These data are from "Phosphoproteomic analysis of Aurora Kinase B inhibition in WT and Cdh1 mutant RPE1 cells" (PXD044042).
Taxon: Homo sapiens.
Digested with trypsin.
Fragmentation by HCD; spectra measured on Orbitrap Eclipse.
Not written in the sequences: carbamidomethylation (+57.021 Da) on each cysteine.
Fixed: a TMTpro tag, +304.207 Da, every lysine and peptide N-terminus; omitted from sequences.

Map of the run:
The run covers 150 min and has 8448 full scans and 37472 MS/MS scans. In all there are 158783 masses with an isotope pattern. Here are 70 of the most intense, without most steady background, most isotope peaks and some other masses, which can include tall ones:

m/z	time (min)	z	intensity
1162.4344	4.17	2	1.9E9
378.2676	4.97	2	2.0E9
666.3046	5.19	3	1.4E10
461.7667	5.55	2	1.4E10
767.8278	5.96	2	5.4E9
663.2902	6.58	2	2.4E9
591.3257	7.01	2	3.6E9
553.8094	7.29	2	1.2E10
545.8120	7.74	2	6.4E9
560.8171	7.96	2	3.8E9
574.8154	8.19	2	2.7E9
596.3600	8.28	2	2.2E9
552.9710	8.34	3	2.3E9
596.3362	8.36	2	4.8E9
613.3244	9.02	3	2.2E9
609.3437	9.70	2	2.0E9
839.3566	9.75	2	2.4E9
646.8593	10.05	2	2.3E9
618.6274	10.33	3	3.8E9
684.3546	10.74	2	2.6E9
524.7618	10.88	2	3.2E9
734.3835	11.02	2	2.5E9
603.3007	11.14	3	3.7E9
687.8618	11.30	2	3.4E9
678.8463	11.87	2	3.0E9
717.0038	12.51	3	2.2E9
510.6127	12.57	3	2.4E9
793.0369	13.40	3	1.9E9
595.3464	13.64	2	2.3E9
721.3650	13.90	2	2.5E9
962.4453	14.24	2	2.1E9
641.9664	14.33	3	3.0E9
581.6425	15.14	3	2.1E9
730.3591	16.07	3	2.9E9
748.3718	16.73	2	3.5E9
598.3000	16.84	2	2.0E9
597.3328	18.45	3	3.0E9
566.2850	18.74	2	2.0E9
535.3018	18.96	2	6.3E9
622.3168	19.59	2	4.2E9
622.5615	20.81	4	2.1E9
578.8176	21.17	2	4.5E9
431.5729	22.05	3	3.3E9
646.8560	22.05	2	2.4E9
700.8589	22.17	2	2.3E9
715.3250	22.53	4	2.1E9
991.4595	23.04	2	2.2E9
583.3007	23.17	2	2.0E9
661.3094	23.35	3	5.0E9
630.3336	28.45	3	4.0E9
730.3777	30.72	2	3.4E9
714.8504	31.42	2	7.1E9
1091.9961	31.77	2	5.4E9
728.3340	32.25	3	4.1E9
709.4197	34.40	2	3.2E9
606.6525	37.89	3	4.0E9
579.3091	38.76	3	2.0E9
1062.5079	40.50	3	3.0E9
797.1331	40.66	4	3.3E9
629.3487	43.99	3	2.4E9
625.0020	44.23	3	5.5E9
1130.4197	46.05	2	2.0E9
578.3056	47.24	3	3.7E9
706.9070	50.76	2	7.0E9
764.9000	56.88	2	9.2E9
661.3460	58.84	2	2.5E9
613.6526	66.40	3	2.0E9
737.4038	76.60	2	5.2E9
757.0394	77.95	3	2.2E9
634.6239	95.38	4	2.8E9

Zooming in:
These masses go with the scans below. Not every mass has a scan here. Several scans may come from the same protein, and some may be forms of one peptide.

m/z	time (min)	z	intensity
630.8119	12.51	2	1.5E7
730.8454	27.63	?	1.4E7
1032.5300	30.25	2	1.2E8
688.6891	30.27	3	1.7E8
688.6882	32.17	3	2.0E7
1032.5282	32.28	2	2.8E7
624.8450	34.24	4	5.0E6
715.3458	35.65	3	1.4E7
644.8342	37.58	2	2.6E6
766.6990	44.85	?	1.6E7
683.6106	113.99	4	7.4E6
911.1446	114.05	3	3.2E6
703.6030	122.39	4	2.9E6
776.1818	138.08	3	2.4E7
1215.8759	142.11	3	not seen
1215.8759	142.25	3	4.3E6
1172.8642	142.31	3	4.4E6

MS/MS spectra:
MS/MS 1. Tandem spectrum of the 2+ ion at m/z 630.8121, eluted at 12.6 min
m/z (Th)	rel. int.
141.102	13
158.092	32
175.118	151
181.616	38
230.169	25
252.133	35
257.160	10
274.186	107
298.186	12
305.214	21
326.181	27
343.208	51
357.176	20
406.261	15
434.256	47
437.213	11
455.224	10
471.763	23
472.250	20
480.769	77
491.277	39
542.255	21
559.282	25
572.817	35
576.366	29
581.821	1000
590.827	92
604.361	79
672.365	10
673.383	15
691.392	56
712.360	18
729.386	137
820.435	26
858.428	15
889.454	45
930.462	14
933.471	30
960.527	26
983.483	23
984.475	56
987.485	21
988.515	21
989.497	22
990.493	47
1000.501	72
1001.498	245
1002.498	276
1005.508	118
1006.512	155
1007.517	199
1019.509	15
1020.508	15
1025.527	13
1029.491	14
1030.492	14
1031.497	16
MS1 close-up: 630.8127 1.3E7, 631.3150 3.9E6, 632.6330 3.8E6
Annotation: 175.12 y_1+, 274.19 y_2+, 434.26 b_1+, 491.28 b_2+, 604.36 b_3+, 691.39 b_4+, 820.44 b_5+, 158.09 y_1-NH3+, 257.16 y_2-NH3+, 343.21 y_3-H3PO4+, 472.25 y_4-H3PO4+, 559.28 y_5-H3PO4+, 672.37 y_6-H3PO4+, 729.39 y_7-H3PO4+, 673.38 b_4-H2O+, 889.45 b_6-H3PO4+, 988.52 b_7-H3PO4+, 406.26 a_1+, 576.37 a_3+, 581.82 prec-H3PO4++, 305.21 tag ion
Best candidate: EGLSES(ph)VR
Assignment confidence: 0.99
Competing matches: none
From: Serine/threonine-protein kinase ULK3 (ULK3, Q6PHR2)

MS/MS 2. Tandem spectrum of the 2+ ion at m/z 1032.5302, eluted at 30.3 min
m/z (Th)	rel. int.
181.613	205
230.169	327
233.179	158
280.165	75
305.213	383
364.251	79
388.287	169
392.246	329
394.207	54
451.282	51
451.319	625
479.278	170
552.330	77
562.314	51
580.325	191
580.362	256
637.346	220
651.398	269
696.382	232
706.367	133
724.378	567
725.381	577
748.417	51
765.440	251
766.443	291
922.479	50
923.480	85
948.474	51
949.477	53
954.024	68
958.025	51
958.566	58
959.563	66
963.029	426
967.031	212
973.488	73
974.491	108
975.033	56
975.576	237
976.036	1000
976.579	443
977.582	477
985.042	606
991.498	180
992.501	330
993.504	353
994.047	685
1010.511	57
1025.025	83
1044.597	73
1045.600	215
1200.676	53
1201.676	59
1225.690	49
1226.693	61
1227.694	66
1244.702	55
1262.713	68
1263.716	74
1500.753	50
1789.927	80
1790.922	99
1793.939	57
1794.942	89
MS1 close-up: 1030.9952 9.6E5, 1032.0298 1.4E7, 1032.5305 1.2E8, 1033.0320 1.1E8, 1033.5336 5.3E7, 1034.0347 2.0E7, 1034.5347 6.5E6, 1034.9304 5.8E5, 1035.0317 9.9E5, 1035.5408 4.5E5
Annotation: 451.32 y_1+, 580.36 y_2+, 651.40 y_3+, 765.44 y_4+, 975.58 y_6+, 392.25 b_1+, 479.28 b_2+, 580.33 b_3+, 637.35 b_4+, 724.38 b_5+, 922.48 b_7+, 748.42 y_4-NH3+, 1044.60 y_7-H3PO4+, 562.31 b_3-H2O+, 706.37 b_5-H2O+, 991.50 b_8-H3PO4+, 364.25 a_1+, 451.28 a_2+, 552.33 a_3+, 696.38 a_5+, 305.21 tag ion
Best candidate: SSTGSPTS(ph)PLNAEK
Assignment confidence: 0.99
Competing matches: none
From: Myosin light chain kinase, smooth muscle (MYLK, Q15746)

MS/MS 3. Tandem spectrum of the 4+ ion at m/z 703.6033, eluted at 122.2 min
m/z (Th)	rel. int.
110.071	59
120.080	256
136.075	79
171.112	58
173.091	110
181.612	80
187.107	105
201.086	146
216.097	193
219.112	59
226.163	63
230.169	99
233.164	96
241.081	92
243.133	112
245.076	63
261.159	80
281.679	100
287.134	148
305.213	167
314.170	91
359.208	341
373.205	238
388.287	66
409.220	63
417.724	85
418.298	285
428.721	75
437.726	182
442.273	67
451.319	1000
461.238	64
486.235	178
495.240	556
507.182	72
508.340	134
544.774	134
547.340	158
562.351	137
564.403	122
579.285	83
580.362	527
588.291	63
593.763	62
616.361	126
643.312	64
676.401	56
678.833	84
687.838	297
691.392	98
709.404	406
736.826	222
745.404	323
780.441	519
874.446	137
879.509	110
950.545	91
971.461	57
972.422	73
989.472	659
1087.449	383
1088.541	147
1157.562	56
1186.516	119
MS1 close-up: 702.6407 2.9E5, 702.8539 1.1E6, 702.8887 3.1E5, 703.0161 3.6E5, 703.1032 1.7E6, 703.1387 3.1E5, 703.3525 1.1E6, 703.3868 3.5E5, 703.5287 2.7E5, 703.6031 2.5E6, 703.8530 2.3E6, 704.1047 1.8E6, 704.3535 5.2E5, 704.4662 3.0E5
Annotation: 451.32 y_1+, 226.16 y_1++, 580.36 y_2+, 709.40 y_3+, 780.44 y_4+, 879.51 y_5+, 950.55 y_6+, 418.30 b_1+, 547.34 b_2+, 972.42 b_5+, 1087.45 b_6+, 1186.52 b_7+, 562.35 y_2-H2O+, 281.68 y_2-H2O++, 691.39 y_3-H2O+, 616.36 b_3-H3PO4+, 745.40 b_4-H3PO4+, 874.45 b_5-H3PO4+, 989.47 b_6-H3PO4+, 1088.54 b_7-H3PO4+, 171.11 internal AV, 173.09 internal EA-CO, 187.11 internal VS, 201.09 internal EA, 216.10 internal SQ, 219.11 internal AF, 233.16 internal FL-CO, 243.13 internal LE, 245.08 internal ED, 261.16 internal FL, 287.13 internal SQA, 314.17 internal LEA, 461.24 internal AFLE, 120.08 F immonium, 305.21 tag ion
Best candidate: LES(ph)EEDVSQAFLEAVAEEK
Assignment confidence: 0.99
Competing matches: none
From: Myosin light chain kinase, smooth muscle (MYLK, Q15746)

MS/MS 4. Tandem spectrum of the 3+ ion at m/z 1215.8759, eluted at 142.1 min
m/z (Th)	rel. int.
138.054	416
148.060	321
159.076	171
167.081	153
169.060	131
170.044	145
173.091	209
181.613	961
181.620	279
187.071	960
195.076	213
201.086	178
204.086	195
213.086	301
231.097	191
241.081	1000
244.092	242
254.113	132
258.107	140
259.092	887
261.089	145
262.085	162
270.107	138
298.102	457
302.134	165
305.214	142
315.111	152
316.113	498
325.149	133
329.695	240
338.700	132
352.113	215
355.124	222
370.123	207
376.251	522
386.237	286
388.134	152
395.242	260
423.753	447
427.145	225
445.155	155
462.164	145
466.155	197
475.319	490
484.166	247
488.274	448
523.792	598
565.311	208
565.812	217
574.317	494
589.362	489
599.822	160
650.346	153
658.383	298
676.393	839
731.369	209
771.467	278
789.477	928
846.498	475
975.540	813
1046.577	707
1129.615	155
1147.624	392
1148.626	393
Annotation: 148.06 y_1+, 376.25 b_1+, 475.32 b_2+, 589.36 b_3+, 676.39 b_4+, 789.48 b_5+, 846.50 b_6+, 975.54 b_7+, 1046.58 b_8+, 1147.62 b_9+, 259.09 y_2-H2O+, 388.13 y_3-H2O+, 658.38 b_4-H2O+, 771.47 b_5-H2O+, 1129.62 b_9-H2O+, 244.09 internal GEG, 258.11 internal GEA, 298.10 internal EEG-H2O, 302.13 internal EAT, 316.11 internal EEG, 445.16 internal EEGE, 462.16 internal EATC, 305.21 tag ion, 1148.63 b_9+ 13C
Best candidate: AVNSLGEATCTAELIVETMEEGEGEGEEEEE
Assignment confidence: 0.90
Competing matches: none
From: Myosin light chain kinase, smooth muscle (MYLK, Q15746)

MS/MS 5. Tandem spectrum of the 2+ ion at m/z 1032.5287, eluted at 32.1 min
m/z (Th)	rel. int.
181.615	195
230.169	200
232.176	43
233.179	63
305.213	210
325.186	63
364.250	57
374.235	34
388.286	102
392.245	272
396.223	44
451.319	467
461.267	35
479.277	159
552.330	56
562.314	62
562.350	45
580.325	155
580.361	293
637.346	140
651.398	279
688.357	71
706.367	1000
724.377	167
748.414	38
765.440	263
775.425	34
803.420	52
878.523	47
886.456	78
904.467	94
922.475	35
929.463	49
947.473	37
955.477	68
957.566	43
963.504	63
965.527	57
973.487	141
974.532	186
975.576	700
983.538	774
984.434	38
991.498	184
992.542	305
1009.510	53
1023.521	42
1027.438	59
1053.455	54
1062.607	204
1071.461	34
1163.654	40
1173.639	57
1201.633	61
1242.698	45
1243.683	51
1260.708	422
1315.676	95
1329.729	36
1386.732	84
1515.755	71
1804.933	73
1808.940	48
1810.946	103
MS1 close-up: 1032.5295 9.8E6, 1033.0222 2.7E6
Same precursor as scan 2, but 2 min later. A modification may sit on another residue here, which would move the fragments between the two sites. Recurring here: that scan's b_2+, b_3+, b_4+, y_1+, y_2+, y_3+, y_4+ and y_6+.
Annotation: 451.32 y_1+, 580.36 y_2+, 651.40 y_3+, 765.44 y_4+, 878.52 y_5+, 975.58 y_6+, 1062.61 y_7+, 1163.65 y_8+, 1260.71 y_9+, 392.25 b_1+, 479.28 b_2+, 580.33 b_3+, 637.35 b_4+, 562.35 y_2-H2O+, 748.41 y_4-NH3+, 957.57 y_6-H2O+, 1242.70 y_9-H2O+, 1243.68 y_9-NH3+, 1329.73 y_10-H3PO4+, 461.27 b_2-H2O+, 562.31 b_3-H2O+, 706.37 b_5-H3PO4+, 803.42 b_6-H3PO4+, 904.47 b_7-H3PO4+, 984.43 b_7-H2O+, 991.50 b_8-H3PO4+, 1071.46 b_8-H2O+, 1201.63 b_10-H3PO4+, 1315.68 b_11-H3PO4+, 1515.76 b_13-H3PO4+, 364.25 a_1+, 552.33 a_3+, 983.54 prec-H3PO4++, 1023.52 prec-H2O++, 325.19 internal PLN, 396.22 internal PLNA, 305.21 tag ion
Best candidate: SSTGS(ph)PTSPLNAEK
Assignment confidence: 0.99
Competing matches: none
From: Myosin light chain kinase, smooth muscle (MYLK, Q15746)

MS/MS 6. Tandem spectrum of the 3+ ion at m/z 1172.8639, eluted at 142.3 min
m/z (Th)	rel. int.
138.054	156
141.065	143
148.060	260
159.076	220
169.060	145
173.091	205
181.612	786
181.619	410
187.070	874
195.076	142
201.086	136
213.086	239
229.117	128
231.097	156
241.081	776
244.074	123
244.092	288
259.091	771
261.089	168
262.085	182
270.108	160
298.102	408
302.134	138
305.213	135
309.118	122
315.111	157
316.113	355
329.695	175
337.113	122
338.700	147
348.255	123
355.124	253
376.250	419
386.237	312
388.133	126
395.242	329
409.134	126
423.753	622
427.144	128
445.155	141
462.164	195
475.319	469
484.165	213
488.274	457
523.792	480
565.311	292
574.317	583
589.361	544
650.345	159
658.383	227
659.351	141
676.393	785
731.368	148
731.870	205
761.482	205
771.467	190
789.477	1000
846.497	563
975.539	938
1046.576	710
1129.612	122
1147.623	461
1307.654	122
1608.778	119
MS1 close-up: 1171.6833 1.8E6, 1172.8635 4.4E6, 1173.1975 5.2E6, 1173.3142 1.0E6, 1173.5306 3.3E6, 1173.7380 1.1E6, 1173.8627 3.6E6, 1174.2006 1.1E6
Against scan 4, this peptide measures about 129.04 Da lighter. The peaks in common include scan 4's b_3+, b_4+, b_5+, b_6+, b_7+, b_8+, b_9+ and y_1+.
Annotation: 148.06 y_1+, 376.25 b_1+, 475.32 b_2+, 589.36 b_3+, 676.39 b_4+, 789.48 b_5+, 846.50 b_6+, 975.54 b_7+, 1046.58 b_8+, 1147.62 b_9+, 1307.65 b_10+, 1608.78 b_13+, 259.09 y_2-H2O+, 388.13 y_3-H2O+, 658.38 b_4-H2O+, 771.47 b_5-H2O+, 1129.61 b_9-H2O+, 348.26 a_1+, 761.48 a_5+, 244.09 internal GEG, 298.10 internal EEG-H2O, 302.13 internal EAT, 316.11 internal EEG, 445.16 internal EEGE, 462.16 internal EATC, 305.21 tag ion
Best candidate: AVNSLGEATCTAELIVETMEEGEGEGEEEE
Assignment confidence: 0.90
Competing matches: none
From: Myosin light chain kinase, smooth muscle (MYLK, Q15746)

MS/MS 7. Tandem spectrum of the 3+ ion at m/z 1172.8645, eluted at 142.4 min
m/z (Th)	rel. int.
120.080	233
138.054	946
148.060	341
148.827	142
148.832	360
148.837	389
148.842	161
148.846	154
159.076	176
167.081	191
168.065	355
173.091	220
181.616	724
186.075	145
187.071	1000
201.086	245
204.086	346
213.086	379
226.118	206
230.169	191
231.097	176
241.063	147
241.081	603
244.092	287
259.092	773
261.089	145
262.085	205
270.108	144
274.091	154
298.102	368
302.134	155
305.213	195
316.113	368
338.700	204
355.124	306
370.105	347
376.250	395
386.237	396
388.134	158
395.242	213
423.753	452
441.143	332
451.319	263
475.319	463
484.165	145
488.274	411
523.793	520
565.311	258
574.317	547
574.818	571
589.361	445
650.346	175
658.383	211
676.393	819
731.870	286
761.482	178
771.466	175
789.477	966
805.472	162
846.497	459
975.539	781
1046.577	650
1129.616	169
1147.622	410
The same precursor as scan 6 and at about the same time. Recurring here: that scan's b_3+, b_4+, b_5+, b_6+, b_7+, b_8+, b_9+ and y_1+.
Annotation: 148.06 y_1+, 376.25 b_1+, 475.32 b_2+, 589.36 b_3+, 676.39 b_4+, 789.48 b_5+, 846.50 b_6+, 975.54 b_7+, 1046.58 b_8+, 1147.62 b_9+, 259.09 y_2-H2O+, 388.13 y_3-H2O+, 658.38 b_4-H2O+, 771.47 b_5-H2O+, 1129.62 b_9-H2O+, 761.48 a_5+, 244.09 internal GEG, 298.10 internal EEG-H2O, 302.13 internal EAT, 316.11 internal EEG, 305.21 tag ion
Best candidate: AVNSLGEATCTAELIVETMEEGEGEGEEEE
Assignment confidence: 0.90
Competing matches: none
From: Myosin light chain kinase, smooth muscle (MYLK, Q15746)

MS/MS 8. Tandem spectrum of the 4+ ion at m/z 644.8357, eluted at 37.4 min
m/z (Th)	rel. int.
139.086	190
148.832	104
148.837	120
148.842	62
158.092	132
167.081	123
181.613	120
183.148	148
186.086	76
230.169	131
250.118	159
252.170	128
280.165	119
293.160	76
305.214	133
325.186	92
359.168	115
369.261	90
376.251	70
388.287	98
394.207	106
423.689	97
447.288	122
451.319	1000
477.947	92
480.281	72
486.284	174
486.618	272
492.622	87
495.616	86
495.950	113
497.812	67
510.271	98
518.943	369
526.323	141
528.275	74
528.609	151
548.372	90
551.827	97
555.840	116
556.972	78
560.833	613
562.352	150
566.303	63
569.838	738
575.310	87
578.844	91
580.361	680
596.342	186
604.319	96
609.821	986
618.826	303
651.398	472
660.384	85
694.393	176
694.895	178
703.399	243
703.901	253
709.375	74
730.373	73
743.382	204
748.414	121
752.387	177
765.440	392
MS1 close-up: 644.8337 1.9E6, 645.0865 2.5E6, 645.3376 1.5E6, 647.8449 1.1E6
Annotation: 451.32 y_1+, 580.36 y_2+, 651.40 y_3+, 765.44 y_4+, 369.26 b_1++, 575.31 b_5++, 618.83 b_6++, 562.35 y_2-H2O+, 748.41 y_4-NH3+, 447.29 b_3-H3PO4++, 497.81 b_4-H3PO4++, 526.32 b_5-H3PO4++, 566.30 b_5-H2O++, 569.84 b_6-H3PO4++, 609.82 b_6-H2O++, 752.39 b_9-H3PO4++, 158.09 internal NA-CO, 186.09 internal NA, 325.19 internal PLN, 305.21 tag ion
Best candidate: KSS(ph)TGSPTS(ph)PLNAEK
Assignment confidence: 0.50
Competing matches: KS(ph)STGSPTS(ph)PLNAEK (prob. 0.25); KSS(ph)TGS(ph)PTSPLNAEK (prob. 0.10); KSS(ph)TGSPT(ph)SPLNAEK (prob. 0.05)
Same sequence; the site is what is uncertain.
From: Myosin light chain kinase, smooth muscle (MYLK, Q15746)

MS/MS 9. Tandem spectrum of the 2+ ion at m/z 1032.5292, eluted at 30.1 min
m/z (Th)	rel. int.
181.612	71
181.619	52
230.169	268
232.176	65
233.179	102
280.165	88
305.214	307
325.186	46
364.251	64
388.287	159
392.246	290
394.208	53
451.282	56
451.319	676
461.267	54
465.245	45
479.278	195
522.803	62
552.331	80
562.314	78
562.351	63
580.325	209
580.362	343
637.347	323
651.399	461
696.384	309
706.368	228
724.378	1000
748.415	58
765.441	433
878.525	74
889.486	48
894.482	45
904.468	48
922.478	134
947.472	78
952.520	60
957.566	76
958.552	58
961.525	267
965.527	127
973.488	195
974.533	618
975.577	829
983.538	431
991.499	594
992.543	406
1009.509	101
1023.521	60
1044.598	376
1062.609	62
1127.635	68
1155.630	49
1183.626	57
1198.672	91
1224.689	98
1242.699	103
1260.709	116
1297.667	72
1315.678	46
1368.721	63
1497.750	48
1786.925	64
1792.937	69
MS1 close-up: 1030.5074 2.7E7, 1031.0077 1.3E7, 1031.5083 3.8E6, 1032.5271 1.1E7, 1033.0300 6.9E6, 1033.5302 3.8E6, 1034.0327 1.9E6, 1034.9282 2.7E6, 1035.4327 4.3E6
Same precursor as scan 5, but 2 min earlier. A modification may sit on another residue here, which would move the fragments between the two sites. The peaks in common include that scan's b_3+, b_4+, y_1+, y_2+, y_3+, y_4+, y_5+ and y_6+.
Annotation: 451.32 y_1+, 580.36 y_2+, 651.40 y_3+, 765.44 y_4+, 878.53 y_5+, 975.58 y_6+, 392.25 b_1+, 479.28 b_2+, 580.33 b_3+, 637.35 b_4+, 724.38 b_5+, 922.48 b_7+, 562.35 y_2-H2O+, 748.42 y_4-NH3+, 957.57 y_6-H2O+, 958.55 y_6-NH3+, 1044.60 y_7-H3PO4+, 522.80 y_7-H3PO4++, 1242.70 y_9-H3PO4+, 461.27 b_2-H2O+, 562.31 b_3-H2O+, 706.37 b_5-H2O+, 904.47 b_7-H2O+, 991.50 b_8-H3PO4+, 1315.68 b_11-H3PO4+, 364.25 a_1+, 451.28 a_2+, 552.33 a_3+, 696.38 a_5+, 894.48 a_7+, 983.54 prec-H3PO4++, 1023.52 prec-H2O++, 325.19 internal PLN, 305.21 tag ion
Best candidate: SSTGSPTS(ph)PLNAEK
Assignment confidence: 0.98
Competing matches: none
From: Myosin light chain kinase, smooth muscle (MYLK, Q15746)

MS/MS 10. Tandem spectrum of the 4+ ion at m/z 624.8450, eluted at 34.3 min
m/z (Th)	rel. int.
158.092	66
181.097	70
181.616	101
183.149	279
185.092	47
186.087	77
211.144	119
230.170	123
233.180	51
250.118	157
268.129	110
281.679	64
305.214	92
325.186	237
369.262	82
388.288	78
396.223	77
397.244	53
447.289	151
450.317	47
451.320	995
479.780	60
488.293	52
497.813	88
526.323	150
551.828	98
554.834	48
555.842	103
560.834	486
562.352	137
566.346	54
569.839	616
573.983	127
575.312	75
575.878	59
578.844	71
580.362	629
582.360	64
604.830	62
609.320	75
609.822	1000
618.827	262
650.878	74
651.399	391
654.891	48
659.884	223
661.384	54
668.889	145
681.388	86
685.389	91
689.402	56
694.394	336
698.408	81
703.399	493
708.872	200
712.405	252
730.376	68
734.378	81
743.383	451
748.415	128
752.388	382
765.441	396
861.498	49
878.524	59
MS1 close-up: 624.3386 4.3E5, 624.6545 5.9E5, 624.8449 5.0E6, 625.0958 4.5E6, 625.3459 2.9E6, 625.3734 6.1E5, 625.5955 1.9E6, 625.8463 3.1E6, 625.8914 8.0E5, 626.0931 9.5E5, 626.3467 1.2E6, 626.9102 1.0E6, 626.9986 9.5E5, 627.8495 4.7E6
Against scan 2, this peptide measures about 432.31 Da heavier. The peaks in common include that scan's y_1+, y_2+, y_3+ and y_4+.
Annotation: 451.32 y_1+, 580.36 y_2+, 651.40 y_3+, 765.44 y_4+, 878.52 y_5+, 488.29 y_6++, 369.26 b_1++, 575.31 b_5++, 618.83 b_6++, 562.35 y_2-H2O+, 281.68 y_2-H2O++, 748.42 y_4-NH3+, 861.50 y_5-NH3+, 479.78 y_6-NH3++, 447.29 b_3-H3PO4++, 497.81 b_4-H3PO4++, 526.32 b_5-H3PO4++, 569.84 b_6-H3PO4++, 609.82 b_6-H2O++, 668.89 b_8-H3PO4++, 708.87 b_8-H2O++, 712.41 b_9-H3PO4++, 752.39 b_9-H2O++, 158.09 internal NA-CO, 183.15 internal PL-CO, 185.09 internal SP, 186.09 internal NA, 211.14 internal PL, 325.19 internal PLN, 396.22 internal PLNA, 305.21 tag ion
Best candidate: KSS(ph)TGSPTSPLNAEK
Assignment confidence: 0.65
Competing matches: KS(ph)STGSPTSPLNAEK (prob. 0.30)
Same sequence; the site is what is uncertain.
From: Myosin light chain kinase, smooth muscle (MYLK, Q15746)

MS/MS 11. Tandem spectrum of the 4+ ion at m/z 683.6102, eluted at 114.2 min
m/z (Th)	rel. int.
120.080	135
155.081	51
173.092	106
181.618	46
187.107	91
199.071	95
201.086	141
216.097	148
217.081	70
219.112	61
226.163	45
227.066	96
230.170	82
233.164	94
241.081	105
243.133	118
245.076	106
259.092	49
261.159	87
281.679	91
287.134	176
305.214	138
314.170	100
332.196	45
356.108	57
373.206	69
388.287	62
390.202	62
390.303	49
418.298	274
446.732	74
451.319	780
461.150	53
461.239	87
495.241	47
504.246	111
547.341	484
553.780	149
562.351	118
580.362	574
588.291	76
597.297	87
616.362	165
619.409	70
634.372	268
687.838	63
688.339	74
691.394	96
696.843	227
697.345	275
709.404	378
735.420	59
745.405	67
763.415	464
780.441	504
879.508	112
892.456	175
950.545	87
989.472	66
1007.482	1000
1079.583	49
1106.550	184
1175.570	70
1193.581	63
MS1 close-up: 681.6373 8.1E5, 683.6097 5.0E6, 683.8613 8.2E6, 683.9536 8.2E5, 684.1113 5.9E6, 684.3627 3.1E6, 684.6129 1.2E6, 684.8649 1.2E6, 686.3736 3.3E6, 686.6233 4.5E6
Against scan 3, this peptide measures about 79.97 Da lighter. The peaks in common include that scan's b_2+, y_1+, y_1++, y_2+, y_3+, y_4+, y_5+ and y_6+. Shifted by that mass: that scan's b_5+ to 892.46, b_6+ to 1007.48, b_7+ to 1106.55.
Annotation: 451.32 y_1+, 226.16 y_1++, 580.36 y_2+, 709.40 y_3+, 780.44 y_4+, 879.51 y_5+, 950.55 y_6+, 1079.58 y_7+, 418.30 b_1+, 547.34 b_2+, 634.37 b_3+, 763.42 b_4+, 892.46 b_5+, 1007.48 b_6+, 1106.55 b_7+, 1193.58 b_8+, 562.35 y_2-H2O+, 281.68 y_2-H2O++, 691.39 y_3-H2O+, 616.36 b_3-H2O+, 745.41 b_4-H2O+, 989.47 b_6-H2O+, 1175.57 b_8-H2O+, 390.30 a_1+, 735.42 a_4+, 173.09 internal EA-CO, 187.11 internal VS, 199.07 internal ES-H2O, 201.09 internal EA, 216.10 internal SQ, 217.08 internal ES, 219.11 internal AF, 227.07 internal ED-H2O, 233.16 internal FL-CO, 241.08 internal EE-H2O, 243.13 internal LE, 245.08 internal ED, 259.09 internal EE, 261.16 internal FL, 287.13 internal SQA, 314.17 internal LEA, 332.20 internal AFL, 390.20 internal FLE, 461.15 internal SEED, 461.24 internal AFLE, 120.08 F immonium, 305.21 tag ion
Best candidate: LESEEDVSQAFLEAVAEEK
Assignment confidence: 0.99
Competing matches: none
From: Myosin light chain kinase, smooth muscle (MYLK, Q15746)

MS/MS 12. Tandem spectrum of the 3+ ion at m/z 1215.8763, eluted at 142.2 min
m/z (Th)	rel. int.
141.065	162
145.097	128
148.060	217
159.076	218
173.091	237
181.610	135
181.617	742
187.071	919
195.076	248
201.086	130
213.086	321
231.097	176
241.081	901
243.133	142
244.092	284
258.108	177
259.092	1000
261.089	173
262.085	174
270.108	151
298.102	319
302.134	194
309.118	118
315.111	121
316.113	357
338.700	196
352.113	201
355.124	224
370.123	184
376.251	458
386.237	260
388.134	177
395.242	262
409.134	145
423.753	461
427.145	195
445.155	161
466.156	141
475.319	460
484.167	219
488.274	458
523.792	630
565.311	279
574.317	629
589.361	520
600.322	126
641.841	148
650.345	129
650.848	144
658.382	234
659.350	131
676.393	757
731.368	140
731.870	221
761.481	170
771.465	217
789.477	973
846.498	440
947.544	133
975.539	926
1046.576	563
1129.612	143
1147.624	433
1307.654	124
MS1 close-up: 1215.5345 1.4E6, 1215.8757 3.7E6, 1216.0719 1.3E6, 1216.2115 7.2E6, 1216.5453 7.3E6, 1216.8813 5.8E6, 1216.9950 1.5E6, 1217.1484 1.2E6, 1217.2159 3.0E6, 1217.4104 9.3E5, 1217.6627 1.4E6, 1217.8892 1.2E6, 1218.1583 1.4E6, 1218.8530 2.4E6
The same precursor as scan 4 and at about the same time. Recurring here: that scan's b_3+, b_4+, b_5+, b_6+, b_7+, b_8+, b_9+ and y_1+.
Annotation: 148.06 y_1+, 376.25 b_1+, 475.32 b_2+, 589.36 b_3+, 676.39 b_4+, 789.48 b_5+, 846.50 b_6+, 975.54 b_7+, 1046.58 b_8+, 1147.62 b_9+, 1307.65 b_10+, 259.09 y_2-H2O+, 388.13 y_3-H2O+, 658.38 b_4-H2O+, 771.47 b_5-H2O+, 1129.61 b_9-H2O+, 761.48 a_5+, 947.54 a_7+, 244.09 internal GEG, 258.11 internal GEA, 298.10 internal EEG-H2O, 302.13 internal EAT, 316.11 internal EEG, 445.16 internal EEGE
Best candidate: AVNSLGEATCTAELIVETMEEGEGEGEEEEE
Assignment confidence: 0.90
Competing matches: none
From: Myosin light chain kinase, smooth muscle (MYLK, Q15746)

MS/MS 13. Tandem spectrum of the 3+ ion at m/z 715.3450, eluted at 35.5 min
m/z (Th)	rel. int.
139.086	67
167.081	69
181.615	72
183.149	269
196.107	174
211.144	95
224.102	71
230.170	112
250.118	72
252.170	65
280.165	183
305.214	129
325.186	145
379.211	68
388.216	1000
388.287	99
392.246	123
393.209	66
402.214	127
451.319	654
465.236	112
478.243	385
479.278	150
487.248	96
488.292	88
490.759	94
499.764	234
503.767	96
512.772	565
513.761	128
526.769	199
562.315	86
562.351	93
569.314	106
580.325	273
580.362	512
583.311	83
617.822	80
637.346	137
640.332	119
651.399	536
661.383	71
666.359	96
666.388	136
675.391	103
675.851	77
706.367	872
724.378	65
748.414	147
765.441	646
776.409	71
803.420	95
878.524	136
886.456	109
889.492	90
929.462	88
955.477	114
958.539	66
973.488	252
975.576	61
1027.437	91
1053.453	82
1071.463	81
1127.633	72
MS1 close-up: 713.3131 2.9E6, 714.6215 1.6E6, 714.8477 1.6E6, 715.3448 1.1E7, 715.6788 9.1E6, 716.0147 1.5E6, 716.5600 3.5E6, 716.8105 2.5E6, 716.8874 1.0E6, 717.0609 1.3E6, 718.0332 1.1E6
Compared with scan 2, this peptide measures about 79.97 Da heavier. Shared peaks include that scan's b_2+, b_3+, b_4+, y_1+, y_2+, y_3+, y_4+ and y_6+.
Annotation: 451.32 y_1+, 580.36 y_2+, 651.40 y_3+, 765.44 y_4+, 878.52 y_5+, 975.58 y_6+, 488.29 y_6++, 392.25 b_1+, 479.28 b_2+, 580.33 b_3+, 637.35 b_4+, 562.35 y_2-H2O+, 748.41 y_4-NH3+, 562.32 b_3-H2O+, 706.37 b_5-H3PO4+, 803.42 b_6-H3PO4+, 1071.46 b_8-H3PO4+, 183.15 internal PL-CO, 211.14 internal PL, 325.19 internal PLN, 305.21 tag ion
Best candidate: SSTGS(ph)PTS(ph)PLNAEK
Assignment confidence: 0.80
Competing matches: SSTGS(ph)PT(ph)SPLNAEK (prob. 0.10); SSTGSPT(ph)S(ph)PLNAEK (prob. 0.05)
Same sequence; the site is what is uncertain.
From: Myosin light chain kinase, smooth muscle (MYLK, Q15746)

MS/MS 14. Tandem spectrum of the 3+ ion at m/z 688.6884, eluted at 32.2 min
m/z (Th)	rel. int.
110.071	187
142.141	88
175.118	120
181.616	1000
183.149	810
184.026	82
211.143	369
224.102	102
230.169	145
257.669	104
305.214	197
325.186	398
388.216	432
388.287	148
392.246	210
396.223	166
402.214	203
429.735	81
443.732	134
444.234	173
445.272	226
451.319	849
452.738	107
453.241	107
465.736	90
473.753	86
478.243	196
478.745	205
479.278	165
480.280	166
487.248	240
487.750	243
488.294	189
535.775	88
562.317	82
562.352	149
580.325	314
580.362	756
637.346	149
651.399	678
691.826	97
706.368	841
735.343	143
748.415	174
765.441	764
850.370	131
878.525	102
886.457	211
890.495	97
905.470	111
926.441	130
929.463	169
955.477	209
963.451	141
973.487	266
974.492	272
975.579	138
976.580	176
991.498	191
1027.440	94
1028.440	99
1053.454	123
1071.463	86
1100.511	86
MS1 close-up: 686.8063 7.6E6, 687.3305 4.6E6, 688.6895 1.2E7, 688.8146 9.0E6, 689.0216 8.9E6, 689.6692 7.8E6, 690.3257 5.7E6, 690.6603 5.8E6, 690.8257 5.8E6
Same neutral mass as scan 9, at another charge, but 2 min later. A modification may sit on another residue here, which would move the fragments between the two sites. Recurring here: that scan's b_3+, b_4+, y_1+, y_2+, y_3+, y_4+, y_5+ and y_6+.
Annotation: 451.32 y_1+, 580.36 y_2+, 651.40 y_3+, 765.44 y_4+, 878.53 y_5+, 975.58 y_6+, 488.29 y_6++, 392.25 b_1+, 479.28 b_2+, 580.33 b_3+, 637.35 b_4+, 562.35 y_2-H2O+, 748.42 y_4-NH3+, 562.32 b_3-H2O+, 706.37 b_5-H3PO4+, 991.50 b_8-H3PO4+, 1071.46 b_8-H2O+, 325.19 internal PLN, 396.22 internal PLNA, 305.21 tag ion
Best candidate: SSTGS(ph)PTSPLNAEK
Assignment confidence: 0.99
Competing matches: none
From: Myosin light chain kinase, smooth muscle (MYLK, Q15746)

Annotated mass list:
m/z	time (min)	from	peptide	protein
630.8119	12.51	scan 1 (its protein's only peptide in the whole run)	EGLSES(ph)VR	ULK3 (rests on one peptide)
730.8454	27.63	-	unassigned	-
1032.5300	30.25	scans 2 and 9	SSTGSPTS(ph)PLNAEK	MYLK
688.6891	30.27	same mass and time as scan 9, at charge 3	SSTGSPTS(ph)PLNAEK	MYLK
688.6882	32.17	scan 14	SSTGS(ph)PTSPLNAEK	MYLK
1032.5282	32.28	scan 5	SSTGS(ph)PTSPLNAEK	MYLK
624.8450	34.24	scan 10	KSS(ph)TGSPTSPLNAEK (site uncertain)	MYLK
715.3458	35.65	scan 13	SSTGS(ph)PTS(ph)PLNAEK (site uncertain)	MYLK
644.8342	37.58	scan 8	KSS(ph)TGSPTS(ph)PLNAEK (site uncertain)	MYLK
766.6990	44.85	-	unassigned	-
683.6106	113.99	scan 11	LESEEDVSQAFLEAVAEEK	MYLK
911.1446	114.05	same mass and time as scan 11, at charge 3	LESEEDVSQAFLEAVAEEK	MYLK
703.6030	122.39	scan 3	LES(ph)EEDVSQAFLEAVAEEK	MYLK
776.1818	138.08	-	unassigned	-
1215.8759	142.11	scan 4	AVNSLGEATCTAELIVETMEEGEGEGEEEEE	MYLK
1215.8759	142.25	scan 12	AVNSLGEATCTAELIVETMEEGEGEGEEEEE	MYLK
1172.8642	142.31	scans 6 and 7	AVNSLGEATCTAELIVETMEEGEGEGEEEE	MYLK

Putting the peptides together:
- Scans 2, 3, 4, 5, 6, 7, 8, 9, 10, 11, 12, 13 and 14: 5 peptides of Myosin light chain kinase, smooth muscle (MYLK, Q15746). These scans cover residues 1771-1804 and 1884-1914 of its 1914 residues.